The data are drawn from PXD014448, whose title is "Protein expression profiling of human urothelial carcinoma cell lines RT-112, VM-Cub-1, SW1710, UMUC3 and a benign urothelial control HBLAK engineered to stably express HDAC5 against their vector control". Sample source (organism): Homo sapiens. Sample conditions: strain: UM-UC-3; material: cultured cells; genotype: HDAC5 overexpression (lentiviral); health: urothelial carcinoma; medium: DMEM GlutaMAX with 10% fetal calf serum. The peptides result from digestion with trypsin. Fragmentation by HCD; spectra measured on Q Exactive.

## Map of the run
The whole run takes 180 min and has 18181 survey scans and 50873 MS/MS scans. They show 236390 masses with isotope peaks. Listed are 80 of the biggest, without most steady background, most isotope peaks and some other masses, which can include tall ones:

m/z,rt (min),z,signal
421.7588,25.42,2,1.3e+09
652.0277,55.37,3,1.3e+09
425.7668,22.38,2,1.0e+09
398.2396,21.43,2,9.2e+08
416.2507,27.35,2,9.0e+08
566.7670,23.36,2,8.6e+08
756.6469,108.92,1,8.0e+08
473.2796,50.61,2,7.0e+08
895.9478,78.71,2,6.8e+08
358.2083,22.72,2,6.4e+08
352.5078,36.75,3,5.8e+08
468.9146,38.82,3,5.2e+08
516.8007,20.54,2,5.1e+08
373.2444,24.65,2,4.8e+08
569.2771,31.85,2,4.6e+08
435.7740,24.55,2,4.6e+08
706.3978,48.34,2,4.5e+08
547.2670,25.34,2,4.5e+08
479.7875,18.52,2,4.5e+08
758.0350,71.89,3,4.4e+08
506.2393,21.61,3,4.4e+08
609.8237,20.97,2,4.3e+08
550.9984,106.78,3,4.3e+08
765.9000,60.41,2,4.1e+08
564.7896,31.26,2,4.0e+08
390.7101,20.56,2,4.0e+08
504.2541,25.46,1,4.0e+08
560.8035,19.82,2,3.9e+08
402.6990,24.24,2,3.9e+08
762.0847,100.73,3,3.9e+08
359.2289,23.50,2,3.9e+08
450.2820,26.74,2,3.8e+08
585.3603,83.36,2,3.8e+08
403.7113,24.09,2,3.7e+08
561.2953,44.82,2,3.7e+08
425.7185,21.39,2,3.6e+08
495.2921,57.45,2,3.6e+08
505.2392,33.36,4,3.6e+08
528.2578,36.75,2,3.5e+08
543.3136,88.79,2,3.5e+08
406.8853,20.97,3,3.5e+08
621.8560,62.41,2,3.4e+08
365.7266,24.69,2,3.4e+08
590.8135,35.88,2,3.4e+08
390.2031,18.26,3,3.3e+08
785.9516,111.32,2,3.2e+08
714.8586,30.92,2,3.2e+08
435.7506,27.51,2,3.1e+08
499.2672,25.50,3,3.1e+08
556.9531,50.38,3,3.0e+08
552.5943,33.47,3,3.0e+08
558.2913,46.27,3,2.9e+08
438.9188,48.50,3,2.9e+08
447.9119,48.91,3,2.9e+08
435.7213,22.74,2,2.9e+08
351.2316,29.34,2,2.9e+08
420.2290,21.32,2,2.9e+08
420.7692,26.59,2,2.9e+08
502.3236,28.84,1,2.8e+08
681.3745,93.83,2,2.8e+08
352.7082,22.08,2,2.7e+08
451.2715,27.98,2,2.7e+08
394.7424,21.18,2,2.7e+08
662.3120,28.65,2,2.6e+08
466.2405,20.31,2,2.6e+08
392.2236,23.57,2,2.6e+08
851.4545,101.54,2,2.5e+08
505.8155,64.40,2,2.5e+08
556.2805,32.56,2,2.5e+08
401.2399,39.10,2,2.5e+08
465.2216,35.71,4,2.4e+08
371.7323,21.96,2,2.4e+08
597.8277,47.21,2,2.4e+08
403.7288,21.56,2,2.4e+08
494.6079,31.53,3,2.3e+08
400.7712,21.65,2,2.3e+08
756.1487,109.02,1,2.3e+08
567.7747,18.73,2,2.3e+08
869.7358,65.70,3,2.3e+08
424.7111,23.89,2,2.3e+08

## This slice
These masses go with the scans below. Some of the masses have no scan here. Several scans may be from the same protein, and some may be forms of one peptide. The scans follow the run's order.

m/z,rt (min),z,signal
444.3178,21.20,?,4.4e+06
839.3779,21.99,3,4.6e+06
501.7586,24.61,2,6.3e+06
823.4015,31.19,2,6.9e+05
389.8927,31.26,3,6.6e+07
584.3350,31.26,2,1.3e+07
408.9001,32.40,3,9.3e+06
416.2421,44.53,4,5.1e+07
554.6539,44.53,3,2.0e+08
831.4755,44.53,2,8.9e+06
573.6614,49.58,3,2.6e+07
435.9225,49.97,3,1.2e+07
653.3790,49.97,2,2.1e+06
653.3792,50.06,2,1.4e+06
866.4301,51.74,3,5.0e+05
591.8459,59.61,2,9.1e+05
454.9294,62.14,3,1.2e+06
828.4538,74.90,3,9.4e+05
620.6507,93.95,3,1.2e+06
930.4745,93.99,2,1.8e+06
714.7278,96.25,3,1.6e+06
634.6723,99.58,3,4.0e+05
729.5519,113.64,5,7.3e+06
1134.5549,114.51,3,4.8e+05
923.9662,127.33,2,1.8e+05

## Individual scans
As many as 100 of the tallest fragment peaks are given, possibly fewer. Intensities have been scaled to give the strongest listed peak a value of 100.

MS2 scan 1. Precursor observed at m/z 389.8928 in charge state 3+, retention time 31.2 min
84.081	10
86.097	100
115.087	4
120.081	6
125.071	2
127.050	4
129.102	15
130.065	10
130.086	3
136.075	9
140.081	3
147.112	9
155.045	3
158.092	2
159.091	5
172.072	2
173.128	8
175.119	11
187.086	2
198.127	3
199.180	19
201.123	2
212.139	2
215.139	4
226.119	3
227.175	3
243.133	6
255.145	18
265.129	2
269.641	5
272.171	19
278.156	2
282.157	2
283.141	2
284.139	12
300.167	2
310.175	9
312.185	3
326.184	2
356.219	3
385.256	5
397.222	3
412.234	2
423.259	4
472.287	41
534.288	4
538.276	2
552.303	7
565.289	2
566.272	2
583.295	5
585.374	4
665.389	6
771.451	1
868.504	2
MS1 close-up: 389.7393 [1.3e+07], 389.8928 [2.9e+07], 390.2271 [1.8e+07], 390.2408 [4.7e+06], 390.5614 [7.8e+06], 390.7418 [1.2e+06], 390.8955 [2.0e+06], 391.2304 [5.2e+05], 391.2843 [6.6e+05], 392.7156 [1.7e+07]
Ion assignments: 175.12 -> y1; 272.17 -> y2; 385.26 -> y3; 472.29 -> y4; 585.37 -> y5; 771.45 -> y6; 868.50 -> y7; 172.07 -> b2; 300.17 -> b3; 397.22 -> b4; 583.30 -> b5; 158.09 -> y1-NH3; 255.15 -> y2-NH3; 155.05 -> b2-NH3; 282.16 -> b3-H2O; 283.14 -> b3-NH3; 565.29 -> b5-H2O; 566.27 -> b5-NH3; 173.13 -> internal-IS-CO; 201.12 -> internal-IS; 284.14 -> internal-PW; 412.23 -> internal-KPW; 84.08 -> K-NH3 immonium; 86.10 -> L/I immonium; 159.09 -> W immonium
Assignment: GNKPWISLPR (confidence 99%)

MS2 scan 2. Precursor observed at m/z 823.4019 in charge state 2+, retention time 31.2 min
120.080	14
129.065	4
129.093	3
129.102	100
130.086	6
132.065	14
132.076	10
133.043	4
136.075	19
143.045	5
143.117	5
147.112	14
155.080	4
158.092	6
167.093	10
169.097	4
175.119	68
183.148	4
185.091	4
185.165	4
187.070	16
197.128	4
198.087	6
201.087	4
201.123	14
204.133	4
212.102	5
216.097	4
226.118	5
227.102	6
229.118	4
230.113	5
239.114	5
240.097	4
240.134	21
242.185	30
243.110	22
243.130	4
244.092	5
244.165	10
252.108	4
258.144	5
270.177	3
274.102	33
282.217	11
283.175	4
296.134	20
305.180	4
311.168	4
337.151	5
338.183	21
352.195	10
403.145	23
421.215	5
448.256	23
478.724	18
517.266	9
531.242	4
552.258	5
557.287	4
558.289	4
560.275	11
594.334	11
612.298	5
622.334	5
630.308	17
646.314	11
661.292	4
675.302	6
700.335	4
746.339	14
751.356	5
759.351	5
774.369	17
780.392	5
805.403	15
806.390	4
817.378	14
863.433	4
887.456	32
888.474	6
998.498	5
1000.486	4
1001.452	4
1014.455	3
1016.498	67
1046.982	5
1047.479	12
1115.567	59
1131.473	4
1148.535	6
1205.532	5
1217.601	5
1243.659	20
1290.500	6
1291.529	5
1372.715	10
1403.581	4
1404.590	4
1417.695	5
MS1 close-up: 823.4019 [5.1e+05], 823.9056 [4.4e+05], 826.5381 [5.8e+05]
Ion assignments: none
Assignment: unassigned

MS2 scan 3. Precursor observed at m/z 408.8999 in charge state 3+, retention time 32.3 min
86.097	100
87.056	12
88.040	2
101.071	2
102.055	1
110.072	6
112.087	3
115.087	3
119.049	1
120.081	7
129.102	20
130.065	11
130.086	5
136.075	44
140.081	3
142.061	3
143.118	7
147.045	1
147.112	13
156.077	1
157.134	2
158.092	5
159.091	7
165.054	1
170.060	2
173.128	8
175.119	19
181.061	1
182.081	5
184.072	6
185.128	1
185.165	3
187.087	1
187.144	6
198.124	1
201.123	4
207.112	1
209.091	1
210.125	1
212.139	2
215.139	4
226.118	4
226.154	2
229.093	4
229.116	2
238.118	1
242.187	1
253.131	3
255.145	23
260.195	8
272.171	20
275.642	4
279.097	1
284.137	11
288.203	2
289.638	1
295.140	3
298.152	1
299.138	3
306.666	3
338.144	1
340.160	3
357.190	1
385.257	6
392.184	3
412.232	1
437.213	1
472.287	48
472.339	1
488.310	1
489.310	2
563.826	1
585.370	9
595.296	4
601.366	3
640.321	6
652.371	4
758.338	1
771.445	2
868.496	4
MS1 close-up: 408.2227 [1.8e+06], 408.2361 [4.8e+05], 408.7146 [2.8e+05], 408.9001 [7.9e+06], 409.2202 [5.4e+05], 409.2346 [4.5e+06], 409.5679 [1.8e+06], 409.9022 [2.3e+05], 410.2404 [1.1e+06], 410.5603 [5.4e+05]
Relative to scan 1, the neutral mass is about 57.02 Da heavier. Shared peaks include scan 1's y1, y2, y3, y4, y5, y6 and y7. Shifted by that mass: scan 1's b2 to 229.09, b3 to 357.19, b5 to 640.32.
Ion assignments: 175.12 -> y1; 272.17 -> y2; 385.26 -> y3; 472.29 -> y4; 585.37 -> y5; 771.45 -> y6; 868.50 -> y7; 229.09 -> b2; 357.19 -> b3; 640.32 -> b5; 158.09 -> y1-NH3; 255.15 -> y2-NH3; 340.16 -> b3-NH3; 437.21 -> b4-NH3; 87.06 -> a1; 173.13 -> internal-IS-CO; 201.12 -> internal-IS; 226.15 -> internal-KP; 284.14 -> internal-PW; 412.23 -> internal-KPW; 86.10 -> L/I immonium; 112.09 -> R-NH3 immonium; 159.09 -> W immonium
Assignment: [+57.0215]-GNKPWISLPR (confidence 70%); another sequence or form (confidence 30%)

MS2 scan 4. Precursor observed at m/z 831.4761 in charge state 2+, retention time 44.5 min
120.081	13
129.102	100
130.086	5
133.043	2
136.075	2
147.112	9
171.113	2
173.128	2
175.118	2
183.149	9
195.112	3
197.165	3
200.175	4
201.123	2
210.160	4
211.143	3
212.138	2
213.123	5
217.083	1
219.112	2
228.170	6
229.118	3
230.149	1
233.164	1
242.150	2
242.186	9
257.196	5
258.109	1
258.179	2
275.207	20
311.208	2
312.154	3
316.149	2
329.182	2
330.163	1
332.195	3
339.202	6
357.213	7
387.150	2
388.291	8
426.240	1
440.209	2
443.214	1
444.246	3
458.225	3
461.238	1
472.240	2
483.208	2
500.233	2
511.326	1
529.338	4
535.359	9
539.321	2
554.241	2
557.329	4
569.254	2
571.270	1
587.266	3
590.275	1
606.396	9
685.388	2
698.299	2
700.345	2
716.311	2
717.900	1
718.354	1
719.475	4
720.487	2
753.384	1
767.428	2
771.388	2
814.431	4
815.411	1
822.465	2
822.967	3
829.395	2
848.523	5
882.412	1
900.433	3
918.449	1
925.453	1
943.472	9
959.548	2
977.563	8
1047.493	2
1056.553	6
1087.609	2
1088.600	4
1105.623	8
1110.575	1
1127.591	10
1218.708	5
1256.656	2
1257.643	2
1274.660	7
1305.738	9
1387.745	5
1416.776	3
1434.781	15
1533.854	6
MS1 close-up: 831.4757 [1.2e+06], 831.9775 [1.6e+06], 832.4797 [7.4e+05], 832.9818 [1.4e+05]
Ion assignments: 147.11 -> y1; 275.21 -> y2; 388.29 -> y3; 535.36 -> y4; 606.40 -> y5; 719.48 -> y6; 848.52 -> y7; 977.56 -> y8; 1105.62 -> y9; 1218.71 -> y10; 1305.74 -> y11; 1434.78 -> y12; 717.90 -> y12²⁺; 1533.85 -> y13; 767.43 -> y13²⁺; 228.17 -> b2; 357.21 -> b3; 444.25 -> b4; 557.33 -> b5; 685.39 -> b6; 814.43 -> b7; 943.47 -> b8; 472.24 -> b8²⁺; 1056.55 -> b9; 1127.59 -> b10; 1274.66 -> b11; 1387.75 -> b12; 129.10 -> y1-H2O; 130.09 -> y1-NH3; 257.20 -> y2-H2O; 258.18 -> y2-NH3; 959.55 -> y8-H2O; 1087.61 -> y9-H2O; 1088.60 -> y9-NH3; 1416.78 -> y12-H2O; 210.16 -> b2-H2O; 211.14 -> b2-NH3; 339.20 -> b3-H2O; 539.32 -> b5-H2O; 925.45 -> b8-H2O; 1110.58 -> b10-NH3; 1256.66 -> b11-H2O; 1257.64 -> b11-NH3; 200.18 -> a2; 822.47 -> p-H2O²⁺; 822.97 -> p-NH3²⁺; 173.13 -> internal-SL-CO; 201.12 -> internal-SL; 217.08 -> internal-ES; 219.11 -> internal-AF; 229.12 -> internal-VE; 242.15 -> internal-LQ; 242.19 -> internal-LK; 258.11 -> internal-QE; 312.15 -> internal-ESL-H2O; 316.15 -> internal-VES; 329.18 -> internal-SLQ; 330.16 -> internal-ESL; 332.20 -> internal-IAF; 387.15 -> internal-QEE; 443.21 -> internal-EEIA; 458.23 -> internal-ESLQ; 461.24 -> internal-EIAF; 500.23 -> internal-LQEE; 120.08 -> F immonium
Assignment: KVESLQEEIAFLKK (confidence 99%)

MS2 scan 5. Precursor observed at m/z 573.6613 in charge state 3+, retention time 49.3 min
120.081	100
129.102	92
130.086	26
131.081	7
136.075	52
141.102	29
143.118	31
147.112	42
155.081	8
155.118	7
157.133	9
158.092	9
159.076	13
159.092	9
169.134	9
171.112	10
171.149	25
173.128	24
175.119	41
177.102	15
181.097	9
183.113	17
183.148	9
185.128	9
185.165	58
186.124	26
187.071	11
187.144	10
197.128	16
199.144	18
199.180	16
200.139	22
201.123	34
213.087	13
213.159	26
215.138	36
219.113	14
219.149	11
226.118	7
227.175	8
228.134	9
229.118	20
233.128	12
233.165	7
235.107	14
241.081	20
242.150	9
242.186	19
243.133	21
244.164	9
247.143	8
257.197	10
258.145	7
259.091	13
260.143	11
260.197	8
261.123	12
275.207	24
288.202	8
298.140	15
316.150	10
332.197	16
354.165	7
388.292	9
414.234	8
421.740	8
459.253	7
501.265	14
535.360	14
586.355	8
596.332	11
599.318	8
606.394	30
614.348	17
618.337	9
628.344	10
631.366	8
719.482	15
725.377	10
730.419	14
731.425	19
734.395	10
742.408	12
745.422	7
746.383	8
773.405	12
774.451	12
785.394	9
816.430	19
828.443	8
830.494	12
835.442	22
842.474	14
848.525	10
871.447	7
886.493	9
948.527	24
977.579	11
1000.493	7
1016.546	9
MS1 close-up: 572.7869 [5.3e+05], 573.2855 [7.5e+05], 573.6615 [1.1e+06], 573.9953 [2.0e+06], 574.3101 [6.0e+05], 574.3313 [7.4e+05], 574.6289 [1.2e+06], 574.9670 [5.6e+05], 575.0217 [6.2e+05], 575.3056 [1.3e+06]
Compared with scan 4, this peptide measures about 57.02 Da heavier. Recurring here: scan 4's y1, y2, y3, y4, y5, y6 and y7. Moved by the same mass: that scan's b3 to 414.23, b4 to 501.27, b5 to 614.35, b6 to 742.41, b7 to 871.45.
Ion assignments: 147.11 -> y1; 275.21 -> y2; 388.29 -> y3; 535.36 -> y4; 606.39 -> y5; 719.48 -> y6; 848.53 -> y7; 186.12 -> b1; 414.23 -> b3; 501.27 -> b4; 614.35 -> b5; 742.41 -> b6; 871.45 -> b7; 1000.49 -> b8; 129.10 -> y1-H2O; 130.09 -> y1-NH3; 596.33 -> b5-H2O; 725.38 -> b6-NH3; 257.20 -> a2; 586.36 -> a5; 298.14 -> internal-VES-H2O; 316.15 -> internal-VES; 332.20 -> internal-IAF; 120.08 -> F immonium
Assignment: [+57.0215]-KVESLQEEIAFLKK (confidence 55%); K[+57.0215]VESLQEEIAFLKK (confidence 15%); another sequence or form (confidence 30%)
Too few site-determining ions to place the modification firmly.

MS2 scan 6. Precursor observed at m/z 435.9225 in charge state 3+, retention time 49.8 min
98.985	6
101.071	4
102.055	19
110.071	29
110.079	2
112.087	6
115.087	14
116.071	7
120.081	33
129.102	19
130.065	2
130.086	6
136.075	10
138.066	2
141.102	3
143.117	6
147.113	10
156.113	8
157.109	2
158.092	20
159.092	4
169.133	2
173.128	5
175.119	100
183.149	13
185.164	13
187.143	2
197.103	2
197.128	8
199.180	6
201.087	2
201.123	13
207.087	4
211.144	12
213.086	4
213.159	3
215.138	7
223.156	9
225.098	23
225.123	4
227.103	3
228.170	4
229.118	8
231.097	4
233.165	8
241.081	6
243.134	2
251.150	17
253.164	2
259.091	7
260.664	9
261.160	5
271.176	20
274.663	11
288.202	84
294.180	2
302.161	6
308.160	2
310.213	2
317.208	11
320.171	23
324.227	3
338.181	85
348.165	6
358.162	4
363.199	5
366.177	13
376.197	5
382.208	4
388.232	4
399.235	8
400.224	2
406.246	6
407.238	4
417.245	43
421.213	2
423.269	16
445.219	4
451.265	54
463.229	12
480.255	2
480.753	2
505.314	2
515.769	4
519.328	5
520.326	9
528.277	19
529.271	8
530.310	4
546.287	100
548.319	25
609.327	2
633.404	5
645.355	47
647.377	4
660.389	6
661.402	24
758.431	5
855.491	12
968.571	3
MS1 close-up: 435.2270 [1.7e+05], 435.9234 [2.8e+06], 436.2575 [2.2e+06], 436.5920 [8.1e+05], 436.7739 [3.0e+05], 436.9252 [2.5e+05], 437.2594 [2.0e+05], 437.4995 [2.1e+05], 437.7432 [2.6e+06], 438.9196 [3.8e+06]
Ion assignments: 175.12 -> y1; 288.20 -> y2; 417.25 -> y3; 546.29 -> y4; 645.36 -> y5; 855.49 -> y7; 968.57 -> y8; 201.12 -> b2; 338.18 -> b3; 451.27 -> b4; 548.32 -> b5; 274.66 -> b5²⁺; 661.40 -> b6; 157.11 -> y1-H2O; 158.09 -> y1-NH3; 271.18 -> y2-NH3; 399.24 -> y3-H2O; 528.28 -> y4-H2O; 320.17 -> b3-H2O; 530.31 -> b5-H2O; 173.13 -> a2; 423.27 -> a4; 520.33 -> a5; 633.40 -> a6; 183.15 -> internal-LP-CO; 185.16 -> internal-LV-CO; 197.10 -> internal-SH-CO; 207.09 -> internal-SH-H2O; 211.14 -> internal-LP; 213.16 -> internal-LV; 215.14 -> internal-EL-CO; 223.16 -> internal-HL-CO; 225.10 -> internal-SH; 225.12 -> internal-EL-H2O; 229.12 -> internal-VE; 231.10 -> internal-EE-CO; 241.08 -> internal-EE-H2O; 243.13 -> internal-EL; 251.15 -> internal-HL; 259.09 -> internal-EE; 310.21 -> internal-PLV; 324.23 -> internal-LPL; 358.16 -> internal-VEE; 102.06 -> E immonium; 110.07 -> H immonium; 112.09 -> R-NH3 immonium
Assignment: ISHLPLVEELR (confidence 99%)

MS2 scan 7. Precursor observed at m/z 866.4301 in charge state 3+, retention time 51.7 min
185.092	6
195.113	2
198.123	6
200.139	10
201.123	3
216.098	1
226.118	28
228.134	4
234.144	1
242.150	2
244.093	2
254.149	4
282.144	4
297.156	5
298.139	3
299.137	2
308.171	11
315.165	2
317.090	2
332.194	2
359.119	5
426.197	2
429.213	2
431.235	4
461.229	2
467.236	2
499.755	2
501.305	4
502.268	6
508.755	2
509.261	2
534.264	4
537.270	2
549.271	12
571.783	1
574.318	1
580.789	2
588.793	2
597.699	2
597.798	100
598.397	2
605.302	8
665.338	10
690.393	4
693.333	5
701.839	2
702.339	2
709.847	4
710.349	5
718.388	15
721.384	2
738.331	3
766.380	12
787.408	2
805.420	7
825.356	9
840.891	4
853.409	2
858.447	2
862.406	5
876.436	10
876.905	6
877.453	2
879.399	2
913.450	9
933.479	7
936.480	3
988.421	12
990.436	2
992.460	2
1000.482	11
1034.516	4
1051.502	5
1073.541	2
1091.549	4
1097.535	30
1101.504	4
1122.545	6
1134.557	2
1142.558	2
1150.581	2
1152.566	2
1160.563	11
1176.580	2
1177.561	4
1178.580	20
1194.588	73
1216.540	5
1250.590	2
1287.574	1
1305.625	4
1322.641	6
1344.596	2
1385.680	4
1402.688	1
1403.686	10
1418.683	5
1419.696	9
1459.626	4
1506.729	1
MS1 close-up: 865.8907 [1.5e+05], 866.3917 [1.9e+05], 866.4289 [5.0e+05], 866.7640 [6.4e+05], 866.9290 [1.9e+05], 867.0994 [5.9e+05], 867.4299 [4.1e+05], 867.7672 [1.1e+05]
Ion assignments: 431.24 -> y3; 502.27 -> y4; 665.34 -> y5; 766.38 -> y6; 913.45 -> y7; 1000.48 -> y8; 1097.54 -> y9; 549.27 -> y9²⁺; 1194.59 -> y10; 597.80 -> y10²⁺; 1322.64 -> y11; 1419.70 -> y12; 710.35 -> y12²⁺; 1506.73 -> y13; 308.17 -> b3; 534.26 -> b5; 605.30 -> b6; 718.39 -> b7; 805.42 -> b8; 933.48 -> b10; 467.24 -> b10²⁺; 1034.52 -> b11; 1091.55 -> b12; 1178.58 -> b13; 1403.69 -> b15; 702.34 -> b15²⁺; 1176.58 -> y10-H2O; 1177.56 -> y10-NH3; 588.79 -> y10-H2O²⁺; 1305.63 -> y11-NH3; 1402.69 -> y12-NH3; 701.84 -> y12-NH3²⁺; 787.41 -> b8-H2O; 858.45 -> b9-H2O; 508.76 -> b11-H2O²⁺; 1073.54 -> b12-H2O; 537.27 -> b12-H2O²⁺; 1160.56 -> b13-H2O; 580.79 -> b13-H2O²⁺; 1385.68 -> b15-H2O; 693.33 -> b15-H2O²⁺; 690.39 -> a7; 1150.58 -> a13; 185.09 -> internal-SP; 195.11 -> internal-PP; 198.12 -> internal-PQ-CO; 201.12 -> internal-LS; 216.10 -> internal-SAG; 226.12 -> internal-PQ; 282.14 -> internal-PPS; 298.14 -> internal-PEA; 429.21 -> internal-PPSF; 509.26 -> b11-H2O²⁺ iso1
Assignment: LGHPEALSAGTGSPQPPSFTYAQQR (confidence 99%)

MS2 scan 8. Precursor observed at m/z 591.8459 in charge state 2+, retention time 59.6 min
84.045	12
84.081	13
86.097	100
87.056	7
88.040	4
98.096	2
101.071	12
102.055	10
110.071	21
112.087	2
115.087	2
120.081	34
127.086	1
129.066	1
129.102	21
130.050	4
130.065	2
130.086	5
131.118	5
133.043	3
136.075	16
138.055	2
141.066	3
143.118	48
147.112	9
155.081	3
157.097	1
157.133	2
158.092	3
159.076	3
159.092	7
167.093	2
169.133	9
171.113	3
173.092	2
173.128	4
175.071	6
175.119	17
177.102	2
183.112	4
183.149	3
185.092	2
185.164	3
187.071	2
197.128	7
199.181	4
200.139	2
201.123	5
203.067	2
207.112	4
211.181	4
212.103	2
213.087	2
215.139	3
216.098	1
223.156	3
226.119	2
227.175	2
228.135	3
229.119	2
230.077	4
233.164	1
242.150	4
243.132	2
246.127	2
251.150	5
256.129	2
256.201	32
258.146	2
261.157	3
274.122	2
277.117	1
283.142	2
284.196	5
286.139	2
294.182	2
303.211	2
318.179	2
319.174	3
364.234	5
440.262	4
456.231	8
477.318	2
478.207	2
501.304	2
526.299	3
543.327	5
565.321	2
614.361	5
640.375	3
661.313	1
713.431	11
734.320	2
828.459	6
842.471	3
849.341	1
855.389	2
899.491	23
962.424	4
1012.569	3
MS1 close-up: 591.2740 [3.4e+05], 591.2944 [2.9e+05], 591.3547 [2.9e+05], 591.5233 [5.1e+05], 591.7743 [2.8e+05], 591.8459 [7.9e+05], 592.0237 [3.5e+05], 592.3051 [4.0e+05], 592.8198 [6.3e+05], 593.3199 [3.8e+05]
Ion assignments: 147.11 -> y1; 294.18 -> y2; 828.46 -> y7; 899.49 -> y8; 1012.57 -> y9; 171.11 -> b2; 284.20 -> b3; 614.36 -> b7; 129.10 -> y1-H2O; 130.09 -> y1-NH3; 143.12 -> a2; 256.20 -> a3; 155.08 -> internal-AT-H2O; 173.09 -> internal-AT; 84.08 -> K-NH3 immonium; 86.10 -> L/I immonium; 120.08 -> F immonium
Assignment: AVLAATSKFFK (confidence 95%)

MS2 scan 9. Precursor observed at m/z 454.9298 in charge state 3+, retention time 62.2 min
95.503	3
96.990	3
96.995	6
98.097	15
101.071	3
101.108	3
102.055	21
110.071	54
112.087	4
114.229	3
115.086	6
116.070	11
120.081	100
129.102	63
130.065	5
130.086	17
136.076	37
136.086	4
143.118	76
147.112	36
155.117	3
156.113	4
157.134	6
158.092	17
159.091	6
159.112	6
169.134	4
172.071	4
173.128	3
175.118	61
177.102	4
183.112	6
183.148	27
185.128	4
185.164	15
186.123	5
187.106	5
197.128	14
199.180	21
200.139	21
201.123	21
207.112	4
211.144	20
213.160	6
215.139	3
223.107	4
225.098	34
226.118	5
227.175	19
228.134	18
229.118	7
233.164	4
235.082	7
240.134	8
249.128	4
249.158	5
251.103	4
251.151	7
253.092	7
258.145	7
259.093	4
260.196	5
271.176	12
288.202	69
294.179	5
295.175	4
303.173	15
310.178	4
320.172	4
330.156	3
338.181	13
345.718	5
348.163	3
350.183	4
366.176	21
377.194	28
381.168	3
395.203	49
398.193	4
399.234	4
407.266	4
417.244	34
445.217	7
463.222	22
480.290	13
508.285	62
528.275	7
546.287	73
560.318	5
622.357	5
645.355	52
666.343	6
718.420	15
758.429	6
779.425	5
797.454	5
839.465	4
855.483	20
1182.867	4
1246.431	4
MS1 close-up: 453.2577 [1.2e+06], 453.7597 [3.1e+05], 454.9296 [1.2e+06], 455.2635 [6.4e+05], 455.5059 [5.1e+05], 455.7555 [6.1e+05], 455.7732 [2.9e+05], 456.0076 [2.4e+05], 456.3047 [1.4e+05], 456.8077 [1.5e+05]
Against scan 6, the neutral mass is about 57.02 Da heavier. The peaks in common include that scan's y1, y2, y3, y4, y5 and y7. Shifted by that mass, divided by the ion's charge: scan 6's b2 to 258.15, b3 to 395.20, b4 to 508.29, b5²⁺ to 303.17, b6 to 718.42.
Ion assignments: 175.12 -> y1; 288.20 -> y2; 417.24 -> y3; 546.29 -> y4; 645.36 -> y5; 855.48 -> y7; 258.15 -> b2; 395.20 -> b3; 508.29 -> b4; 303.17 -> b5²⁺; 718.42 -> b6; 158.09 -> y1-NH3; 271.18 -> y2-NH3; 399.23 -> y3-H2O; 528.28 -> y4-H2O; 240.13 -> b2-H2O; 377.19 -> b3-H2O; 143.12 -> a1; 480.29 -> a4; 183.15 -> internal-LP-CO; 185.16 -> internal-LV-CO; 201.12 -> internal-VE-CO; 211.14 -> internal-LP; 213.16 -> internal-LV; 225.10 -> internal-SH; 229.12 -> internal-VE; 251.15 -> internal-HL; 259.09 -> internal-EE; 320.17 -> internal-SHL-H2O; 338.18 -> internal-SHL; 102.06 -> E immonium; 110.07 -> H immonium; 112.09 -> R-NH3 immonium
Assignment: [+57.0215]-ISHLPLVEELR (confidence 70%); another sequence or form (confidence 30%)

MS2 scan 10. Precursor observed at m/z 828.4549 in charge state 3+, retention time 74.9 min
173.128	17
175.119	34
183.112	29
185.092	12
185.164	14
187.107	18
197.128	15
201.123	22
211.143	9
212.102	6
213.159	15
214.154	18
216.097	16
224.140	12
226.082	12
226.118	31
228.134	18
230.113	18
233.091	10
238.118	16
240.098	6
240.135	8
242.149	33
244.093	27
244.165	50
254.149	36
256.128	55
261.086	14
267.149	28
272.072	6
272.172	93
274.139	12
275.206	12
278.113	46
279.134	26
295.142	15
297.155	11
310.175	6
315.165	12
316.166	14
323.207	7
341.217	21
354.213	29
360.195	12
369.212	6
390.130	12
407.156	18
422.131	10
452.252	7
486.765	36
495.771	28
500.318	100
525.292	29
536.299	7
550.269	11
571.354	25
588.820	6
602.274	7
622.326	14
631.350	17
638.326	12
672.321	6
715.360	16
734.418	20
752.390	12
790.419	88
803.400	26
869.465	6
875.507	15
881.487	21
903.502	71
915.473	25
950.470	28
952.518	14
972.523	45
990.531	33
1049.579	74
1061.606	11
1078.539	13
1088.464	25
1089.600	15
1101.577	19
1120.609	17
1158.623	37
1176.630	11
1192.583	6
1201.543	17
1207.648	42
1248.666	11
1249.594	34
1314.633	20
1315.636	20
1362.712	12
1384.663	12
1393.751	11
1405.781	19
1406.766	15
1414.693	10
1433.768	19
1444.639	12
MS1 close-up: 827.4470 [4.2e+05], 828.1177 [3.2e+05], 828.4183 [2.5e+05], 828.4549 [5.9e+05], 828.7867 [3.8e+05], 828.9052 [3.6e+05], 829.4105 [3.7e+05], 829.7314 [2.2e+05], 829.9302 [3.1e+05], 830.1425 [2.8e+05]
Ion assignments: 275.21 -> y2; 500.32 -> y4; 571.35 -> y5; 734.42 -> y6; 881.49 -> y7; 952.52 -> y8; 1049.58 -> y9; 525.29 -> y9²⁺; 1120.61 -> y10; 1207.65 -> y11; 1393.75 -> y13; 790.42 -> y15²⁺; 536.30 -> b5; 242.15 -> y4-NH3²⁺; 1176.63 -> y23-NH3²⁺; 238.12 -> internal-SPA-H2O; 240.14 -> internal-APA; 256.13 -> internal-SPA; 274.14 -> internal-SVS; 297.16 -> internal-APQ; 316.17 -> internal-PAF; 354.21 -> internal-PQK; 369.21 -> internal-SPAI; 550.27 -> internal-PAFYA
Assignment: [+43.0058]-AAPRPSPAISVSVSAPAFYAPQKK (confidence 75%); another sequence or form (confidence 25%)

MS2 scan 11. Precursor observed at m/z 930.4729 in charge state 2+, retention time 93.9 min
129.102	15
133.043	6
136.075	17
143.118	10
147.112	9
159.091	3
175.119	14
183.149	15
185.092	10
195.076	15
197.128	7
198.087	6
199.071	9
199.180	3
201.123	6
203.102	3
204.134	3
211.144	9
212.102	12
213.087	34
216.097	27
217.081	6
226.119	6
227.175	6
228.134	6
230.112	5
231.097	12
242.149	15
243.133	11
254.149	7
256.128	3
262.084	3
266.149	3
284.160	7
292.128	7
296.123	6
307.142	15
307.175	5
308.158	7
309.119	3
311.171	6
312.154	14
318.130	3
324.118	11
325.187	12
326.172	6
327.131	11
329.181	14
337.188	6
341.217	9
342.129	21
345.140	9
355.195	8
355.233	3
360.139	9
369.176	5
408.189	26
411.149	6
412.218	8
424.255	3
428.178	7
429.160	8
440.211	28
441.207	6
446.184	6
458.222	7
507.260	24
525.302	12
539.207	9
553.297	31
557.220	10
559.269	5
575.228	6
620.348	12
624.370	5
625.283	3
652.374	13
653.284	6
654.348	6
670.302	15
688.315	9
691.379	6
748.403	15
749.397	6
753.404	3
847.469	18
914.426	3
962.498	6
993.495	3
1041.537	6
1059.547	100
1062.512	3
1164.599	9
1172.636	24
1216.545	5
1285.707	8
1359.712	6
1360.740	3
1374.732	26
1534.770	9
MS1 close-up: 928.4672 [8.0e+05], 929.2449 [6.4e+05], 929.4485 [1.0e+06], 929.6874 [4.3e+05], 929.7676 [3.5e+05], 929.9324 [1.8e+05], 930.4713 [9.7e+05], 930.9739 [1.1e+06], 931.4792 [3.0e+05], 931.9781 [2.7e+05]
Ion assignments: 147.11 -> y1; 307.14 -> y2; 408.19 -> y3; 507.26 -> y4; 620.35 -> y5; 691.38 -> y6; 748.40 -> y7; 847.47 -> y8; 962.50 -> y9; 1059.55 -> y10; 1172.64 -> y11; 1285.71 -> y12; 231.10 -> b2; 360.14 -> b3; 575.23 -> b5; 688.32 -> b6; 129.10 -> y1-H2O; 1041.54 -> y10-H2O; 213.09 -> b2-H2O; 342.13 -> b3-H2O; 429.16 -> b4-H2O; 557.22 -> b5-H2O; 670.30 -> b6-H2O; 203.10 -> a2; 228.13 -> internal-VGA; 242.15 -> internal-GAI; 311.17 -> internal-SQL-H2O; 312.15 -> internal-PDV; 318.13 -> internal-TES; 326.17 -> internal-LPD; 327.13 -> internal-ESQ-H2O; 329.18 -> internal-SQL; 341.22 -> internal-VGAI; 345.14 -> internal-ESQ; 355.23 -> internal-QLL; 369.18 -> internal-PDVG; 440.21 -> internal-PDVGA; 446.18 -> internal-TESQ; 458.22 -> internal-ESQL; 553.30 -> internal-PDVGAI; 133.04 -> C(cam) immonium
Assignment: ETESQLLPDVGAIVTC[+57.0215]K (confidence 99%)

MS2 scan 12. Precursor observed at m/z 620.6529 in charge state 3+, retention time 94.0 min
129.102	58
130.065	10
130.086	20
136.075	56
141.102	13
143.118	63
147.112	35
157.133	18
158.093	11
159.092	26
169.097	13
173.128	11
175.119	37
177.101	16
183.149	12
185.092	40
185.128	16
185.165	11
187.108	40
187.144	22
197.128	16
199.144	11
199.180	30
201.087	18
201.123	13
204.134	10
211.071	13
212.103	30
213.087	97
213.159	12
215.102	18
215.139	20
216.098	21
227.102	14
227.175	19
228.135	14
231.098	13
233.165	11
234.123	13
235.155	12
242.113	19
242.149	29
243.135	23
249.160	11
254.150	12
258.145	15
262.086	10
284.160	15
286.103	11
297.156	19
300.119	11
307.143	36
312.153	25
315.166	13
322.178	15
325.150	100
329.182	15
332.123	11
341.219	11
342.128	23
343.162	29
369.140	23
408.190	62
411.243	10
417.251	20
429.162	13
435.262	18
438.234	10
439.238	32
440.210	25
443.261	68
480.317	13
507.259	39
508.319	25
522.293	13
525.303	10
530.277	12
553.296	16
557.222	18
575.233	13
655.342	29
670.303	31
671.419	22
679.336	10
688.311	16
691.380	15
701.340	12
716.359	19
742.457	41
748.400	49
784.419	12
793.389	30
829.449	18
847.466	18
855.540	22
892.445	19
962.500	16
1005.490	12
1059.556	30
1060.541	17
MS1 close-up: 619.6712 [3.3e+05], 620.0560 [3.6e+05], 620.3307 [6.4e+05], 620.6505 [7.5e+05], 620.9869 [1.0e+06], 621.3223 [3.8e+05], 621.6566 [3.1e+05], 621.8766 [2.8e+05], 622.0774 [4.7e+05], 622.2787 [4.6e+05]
Same neutral mass as scan 11, in a different charge state and at about the same time. Recurring here: scan 11's y2, y3, y4, y6, y7, y8, y9 and y10.
Ion assignments: 147.11 -> y1; 307.14 -> y2; 408.19 -> y3; 507.26 -> y4; 691.38 -> y6; 748.40 -> y7; 847.47 -> y8; 962.50 -> y9; 1059.56 -> y10; 530.28 -> y10²⁺; 231.10 -> b2; 575.23 -> b5; 688.31 -> b6; 129.10 -> y1-H2O; 130.09 -> y1-NH3; 829.45 -> y8-H2O; 213.09 -> b2-H2O; 342.13 -> b3-H2O; 429.16 -> b4-H2O; 557.22 -> b5-H2O; 670.30 -> b6-H2O; 228.14 -> internal-VGA; 242.15 -> internal-GAI; 312.15 -> internal-PDV; 329.18 -> internal-SQL; 341.22 -> internal-VGAI; 343.16 -> internal-DVGA; 440.21 -> internal-PDVGA; 553.30 -> internal-PDVGAI
Assignment: ETESQLLPDVGAIVTC[+57.0215]K (confidence 99%)

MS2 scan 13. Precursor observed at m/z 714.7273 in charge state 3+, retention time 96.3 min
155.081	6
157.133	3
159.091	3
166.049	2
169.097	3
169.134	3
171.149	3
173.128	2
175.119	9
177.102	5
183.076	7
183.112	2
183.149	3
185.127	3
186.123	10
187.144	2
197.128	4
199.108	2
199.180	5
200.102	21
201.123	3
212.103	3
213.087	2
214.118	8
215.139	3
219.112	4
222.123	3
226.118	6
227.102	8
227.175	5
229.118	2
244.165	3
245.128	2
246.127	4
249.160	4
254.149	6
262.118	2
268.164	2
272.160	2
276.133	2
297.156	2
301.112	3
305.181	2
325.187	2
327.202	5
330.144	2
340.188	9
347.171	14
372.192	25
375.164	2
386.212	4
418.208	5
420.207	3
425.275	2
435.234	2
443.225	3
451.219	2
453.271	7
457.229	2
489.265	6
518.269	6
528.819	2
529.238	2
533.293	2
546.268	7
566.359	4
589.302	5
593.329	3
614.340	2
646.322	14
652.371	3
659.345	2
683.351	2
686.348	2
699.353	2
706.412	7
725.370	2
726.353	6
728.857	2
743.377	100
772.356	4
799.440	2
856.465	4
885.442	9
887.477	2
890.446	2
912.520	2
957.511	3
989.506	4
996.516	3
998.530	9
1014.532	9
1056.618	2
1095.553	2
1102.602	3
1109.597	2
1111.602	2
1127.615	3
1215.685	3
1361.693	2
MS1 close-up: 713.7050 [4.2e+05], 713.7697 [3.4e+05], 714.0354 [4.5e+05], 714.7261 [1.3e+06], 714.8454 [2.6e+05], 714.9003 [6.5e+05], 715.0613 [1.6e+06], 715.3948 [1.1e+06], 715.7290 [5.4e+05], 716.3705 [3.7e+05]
Ion assignments: none
Assignment: unknown

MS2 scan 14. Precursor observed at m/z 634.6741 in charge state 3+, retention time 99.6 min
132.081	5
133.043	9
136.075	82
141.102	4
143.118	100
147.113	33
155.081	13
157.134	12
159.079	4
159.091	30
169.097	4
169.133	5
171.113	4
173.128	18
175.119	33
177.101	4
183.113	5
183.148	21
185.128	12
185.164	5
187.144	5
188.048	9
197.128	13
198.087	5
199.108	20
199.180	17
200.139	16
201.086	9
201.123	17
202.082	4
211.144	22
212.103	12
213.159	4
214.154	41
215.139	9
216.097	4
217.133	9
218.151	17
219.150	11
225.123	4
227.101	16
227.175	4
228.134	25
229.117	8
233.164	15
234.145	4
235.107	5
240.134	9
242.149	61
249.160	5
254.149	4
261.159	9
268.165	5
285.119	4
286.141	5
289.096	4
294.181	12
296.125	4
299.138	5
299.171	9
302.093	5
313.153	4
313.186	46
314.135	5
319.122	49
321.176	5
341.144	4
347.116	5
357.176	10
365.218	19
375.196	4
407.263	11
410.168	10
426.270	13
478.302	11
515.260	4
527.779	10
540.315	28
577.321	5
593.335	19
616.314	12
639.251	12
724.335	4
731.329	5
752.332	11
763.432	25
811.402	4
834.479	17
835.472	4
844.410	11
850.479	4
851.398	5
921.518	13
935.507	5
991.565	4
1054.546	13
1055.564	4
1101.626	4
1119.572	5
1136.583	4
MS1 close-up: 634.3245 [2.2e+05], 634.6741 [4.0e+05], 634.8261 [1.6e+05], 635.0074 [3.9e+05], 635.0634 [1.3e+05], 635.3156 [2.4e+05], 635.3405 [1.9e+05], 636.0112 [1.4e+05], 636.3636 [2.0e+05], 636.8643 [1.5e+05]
Ion assignments: 147.11 -> y1; 218.15 -> y2; 365.22 -> y3; 183.11 -> y3²⁺; 478.30 -> y4; 593.34 -> y5; 763.43 -> y7; 834.48 -> y8; 1136.58 -> y11; 171.11 -> b1; 242.15 -> b2; 313.19 -> b3; 426.27 -> b4; 540.32 -> b5; 200.14 -> y2-H2O; 201.12 -> y2-NH3; 1119.57 -> y11-NH3; 143.12 -> a1; 214.15 -> a2; 286.14 -> internal-GLD; 296.13 -> internal-PES-H2O; 299.17 -> internal-ALN; 314.14 -> internal-PES; 341.14 -> internal-NPE; 357.18 -> internal-AGLD
Assignment: [+57.0215]-LAALNPESNTAGLDIFAK (confidence 90%)

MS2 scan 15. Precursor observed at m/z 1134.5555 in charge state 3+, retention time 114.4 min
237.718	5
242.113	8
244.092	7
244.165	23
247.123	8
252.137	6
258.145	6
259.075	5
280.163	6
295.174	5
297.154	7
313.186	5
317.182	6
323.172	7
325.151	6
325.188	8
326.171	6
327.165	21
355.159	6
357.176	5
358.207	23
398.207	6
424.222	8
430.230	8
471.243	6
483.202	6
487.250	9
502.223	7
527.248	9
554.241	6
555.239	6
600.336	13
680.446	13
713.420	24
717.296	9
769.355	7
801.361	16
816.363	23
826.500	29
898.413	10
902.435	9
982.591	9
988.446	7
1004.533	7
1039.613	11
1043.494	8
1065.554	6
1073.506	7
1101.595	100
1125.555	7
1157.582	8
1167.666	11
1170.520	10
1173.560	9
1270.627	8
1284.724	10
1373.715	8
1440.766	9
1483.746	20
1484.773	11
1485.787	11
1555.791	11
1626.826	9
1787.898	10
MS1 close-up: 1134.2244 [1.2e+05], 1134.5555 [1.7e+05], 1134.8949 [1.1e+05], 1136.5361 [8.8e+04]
Ion assignments: 244.17 -> y2; 358.21 -> y3; 487.25 -> y4; 600.34 -> y5; 713.42 -> y6; 826.50 -> y7; 982.59 -> y9; 1039.61 -> y10; 1167.67 -> y11; 1440.77 -> y14; 1555.79 -> y15; 1626.83 -> y16; 898.41 -> b10; 327.17 -> b4-H2O; 424.22 -> b5-H2O; 244.09 -> internal-AN[+0.9840]G; 323.17 -> internal-PGPA; 357.18 -> internal-LEN; 483.20 -> internal-PGPAC[+57.0215]; 554.24 -> internal-PGPAC[+57.0215]A; 555.24 -> internal-PGPAC[+57.0215]A iso1
Assignment: GSSLPGPAC[+57.0215]AYVNLNIC[+57.0215]AN[+0.9840]GSEQGGVLLLENPK isolated at M+1 (confidence 90%)

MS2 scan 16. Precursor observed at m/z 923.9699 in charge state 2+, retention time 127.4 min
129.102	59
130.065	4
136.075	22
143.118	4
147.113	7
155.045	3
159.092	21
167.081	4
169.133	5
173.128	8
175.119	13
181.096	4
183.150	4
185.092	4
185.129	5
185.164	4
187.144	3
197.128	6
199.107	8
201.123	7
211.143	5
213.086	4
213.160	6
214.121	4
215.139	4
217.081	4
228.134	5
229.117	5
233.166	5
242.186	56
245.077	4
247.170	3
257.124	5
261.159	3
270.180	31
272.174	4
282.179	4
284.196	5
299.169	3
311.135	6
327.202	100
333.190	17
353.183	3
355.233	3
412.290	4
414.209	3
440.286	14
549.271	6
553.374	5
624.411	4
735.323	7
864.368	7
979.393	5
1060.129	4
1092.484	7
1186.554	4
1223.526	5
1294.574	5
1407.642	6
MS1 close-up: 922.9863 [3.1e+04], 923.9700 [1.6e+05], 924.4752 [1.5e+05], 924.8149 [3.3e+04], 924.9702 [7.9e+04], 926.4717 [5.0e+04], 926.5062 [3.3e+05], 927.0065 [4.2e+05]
Ion assignments: 147.11 -> y1; 333.19 -> y2; 549.27 -> y4; 735.32 -> y6; 864.37 -> y7; 979.39 -> y8; 1092.48 -> y9; 1223.53 -> y10; 1294.57 -> y11; 1407.64 -> y12; 270.18 -> b2; 327.20 -> b3; 440.29 -> b4; 553.37 -> b5; 624.41 -> b6; 129.10 -> a1; 242.19 -> a2; 412.29 -> a4; 185.13 -> internal-LA; 201.12 -> internal-ID-CO; 217.08 -> internal-TD; 229.12 -> internal-ID; 245.08 -> internal-DE; 284.20 -> internal-LGI; 355.23 -> internal-GILA; 159.09 -> W immonium
Assignment: [+57.0215]-VLGILAMIDEGETDWK (confidence 75%); another sequence or form (confidence 25%)

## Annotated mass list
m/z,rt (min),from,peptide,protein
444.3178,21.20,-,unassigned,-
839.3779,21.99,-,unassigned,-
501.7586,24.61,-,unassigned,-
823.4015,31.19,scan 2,unassigned,-
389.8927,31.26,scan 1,GNKPWISLPR,RPS4X (or a close relative)
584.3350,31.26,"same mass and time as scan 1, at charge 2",GNKPWISLPR,RPS4X (or a close relative)
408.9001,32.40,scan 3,[+57.0215]-GNKPWISLPR (uncertain),"RPS4X (or a close relative), if the peptide is right"
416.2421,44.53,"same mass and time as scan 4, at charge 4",KVESLQEEIAFLKK,VIM
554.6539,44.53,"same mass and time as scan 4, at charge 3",KVESLQEEIAFLKK,VIM
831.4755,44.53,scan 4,KVESLQEEIAFLKK,VIM
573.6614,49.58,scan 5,[+57.0215]-KVESLQEEIAFLKK (uncertain),"VIM, if the peptide is right"
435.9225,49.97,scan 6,ISHLPLVEELR,MCM2
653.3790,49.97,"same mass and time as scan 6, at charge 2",ISHLPLVEELR,MCM2
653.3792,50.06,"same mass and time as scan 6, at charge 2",ISHLPLVEELR,MCM2
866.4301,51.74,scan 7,LGHPEALSAGTGSPQPPSFTYAQQR,ZYX
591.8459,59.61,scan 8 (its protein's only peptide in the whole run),AVLAATSKFFK,GZF1 (rests on one peptide)
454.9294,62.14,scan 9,[+57.0215]-ISHLPLVEELR (uncertain),"MCM2, if the peptide is right"
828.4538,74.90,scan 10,[+43.0058]-AAPRPSPAISVSVSAPAFYAPQKK (uncertain),"ZYX, if the peptide is right"
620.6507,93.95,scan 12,ETESQLLPDVGAIVTC[+57.0215]K,EXOSC1
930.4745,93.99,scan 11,ETESQLLPDVGAIVTC[+57.0215]K,EXOSC1
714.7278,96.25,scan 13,unassigned,-
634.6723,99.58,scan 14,[+57.0215]-LAALNPESNTAGLDIFAK,CLIC1
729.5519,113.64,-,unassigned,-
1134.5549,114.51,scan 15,GSSLPGPAC[+57.0215]AYVNLNIC[+57.0215]AN[+0.9840]GSEQGGVLLLENPK isolated at M+1,IARS1
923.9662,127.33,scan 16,[+57.0215]-VLGILAMIDEGETDWK (uncertain),"PPA1, if the peptide is right"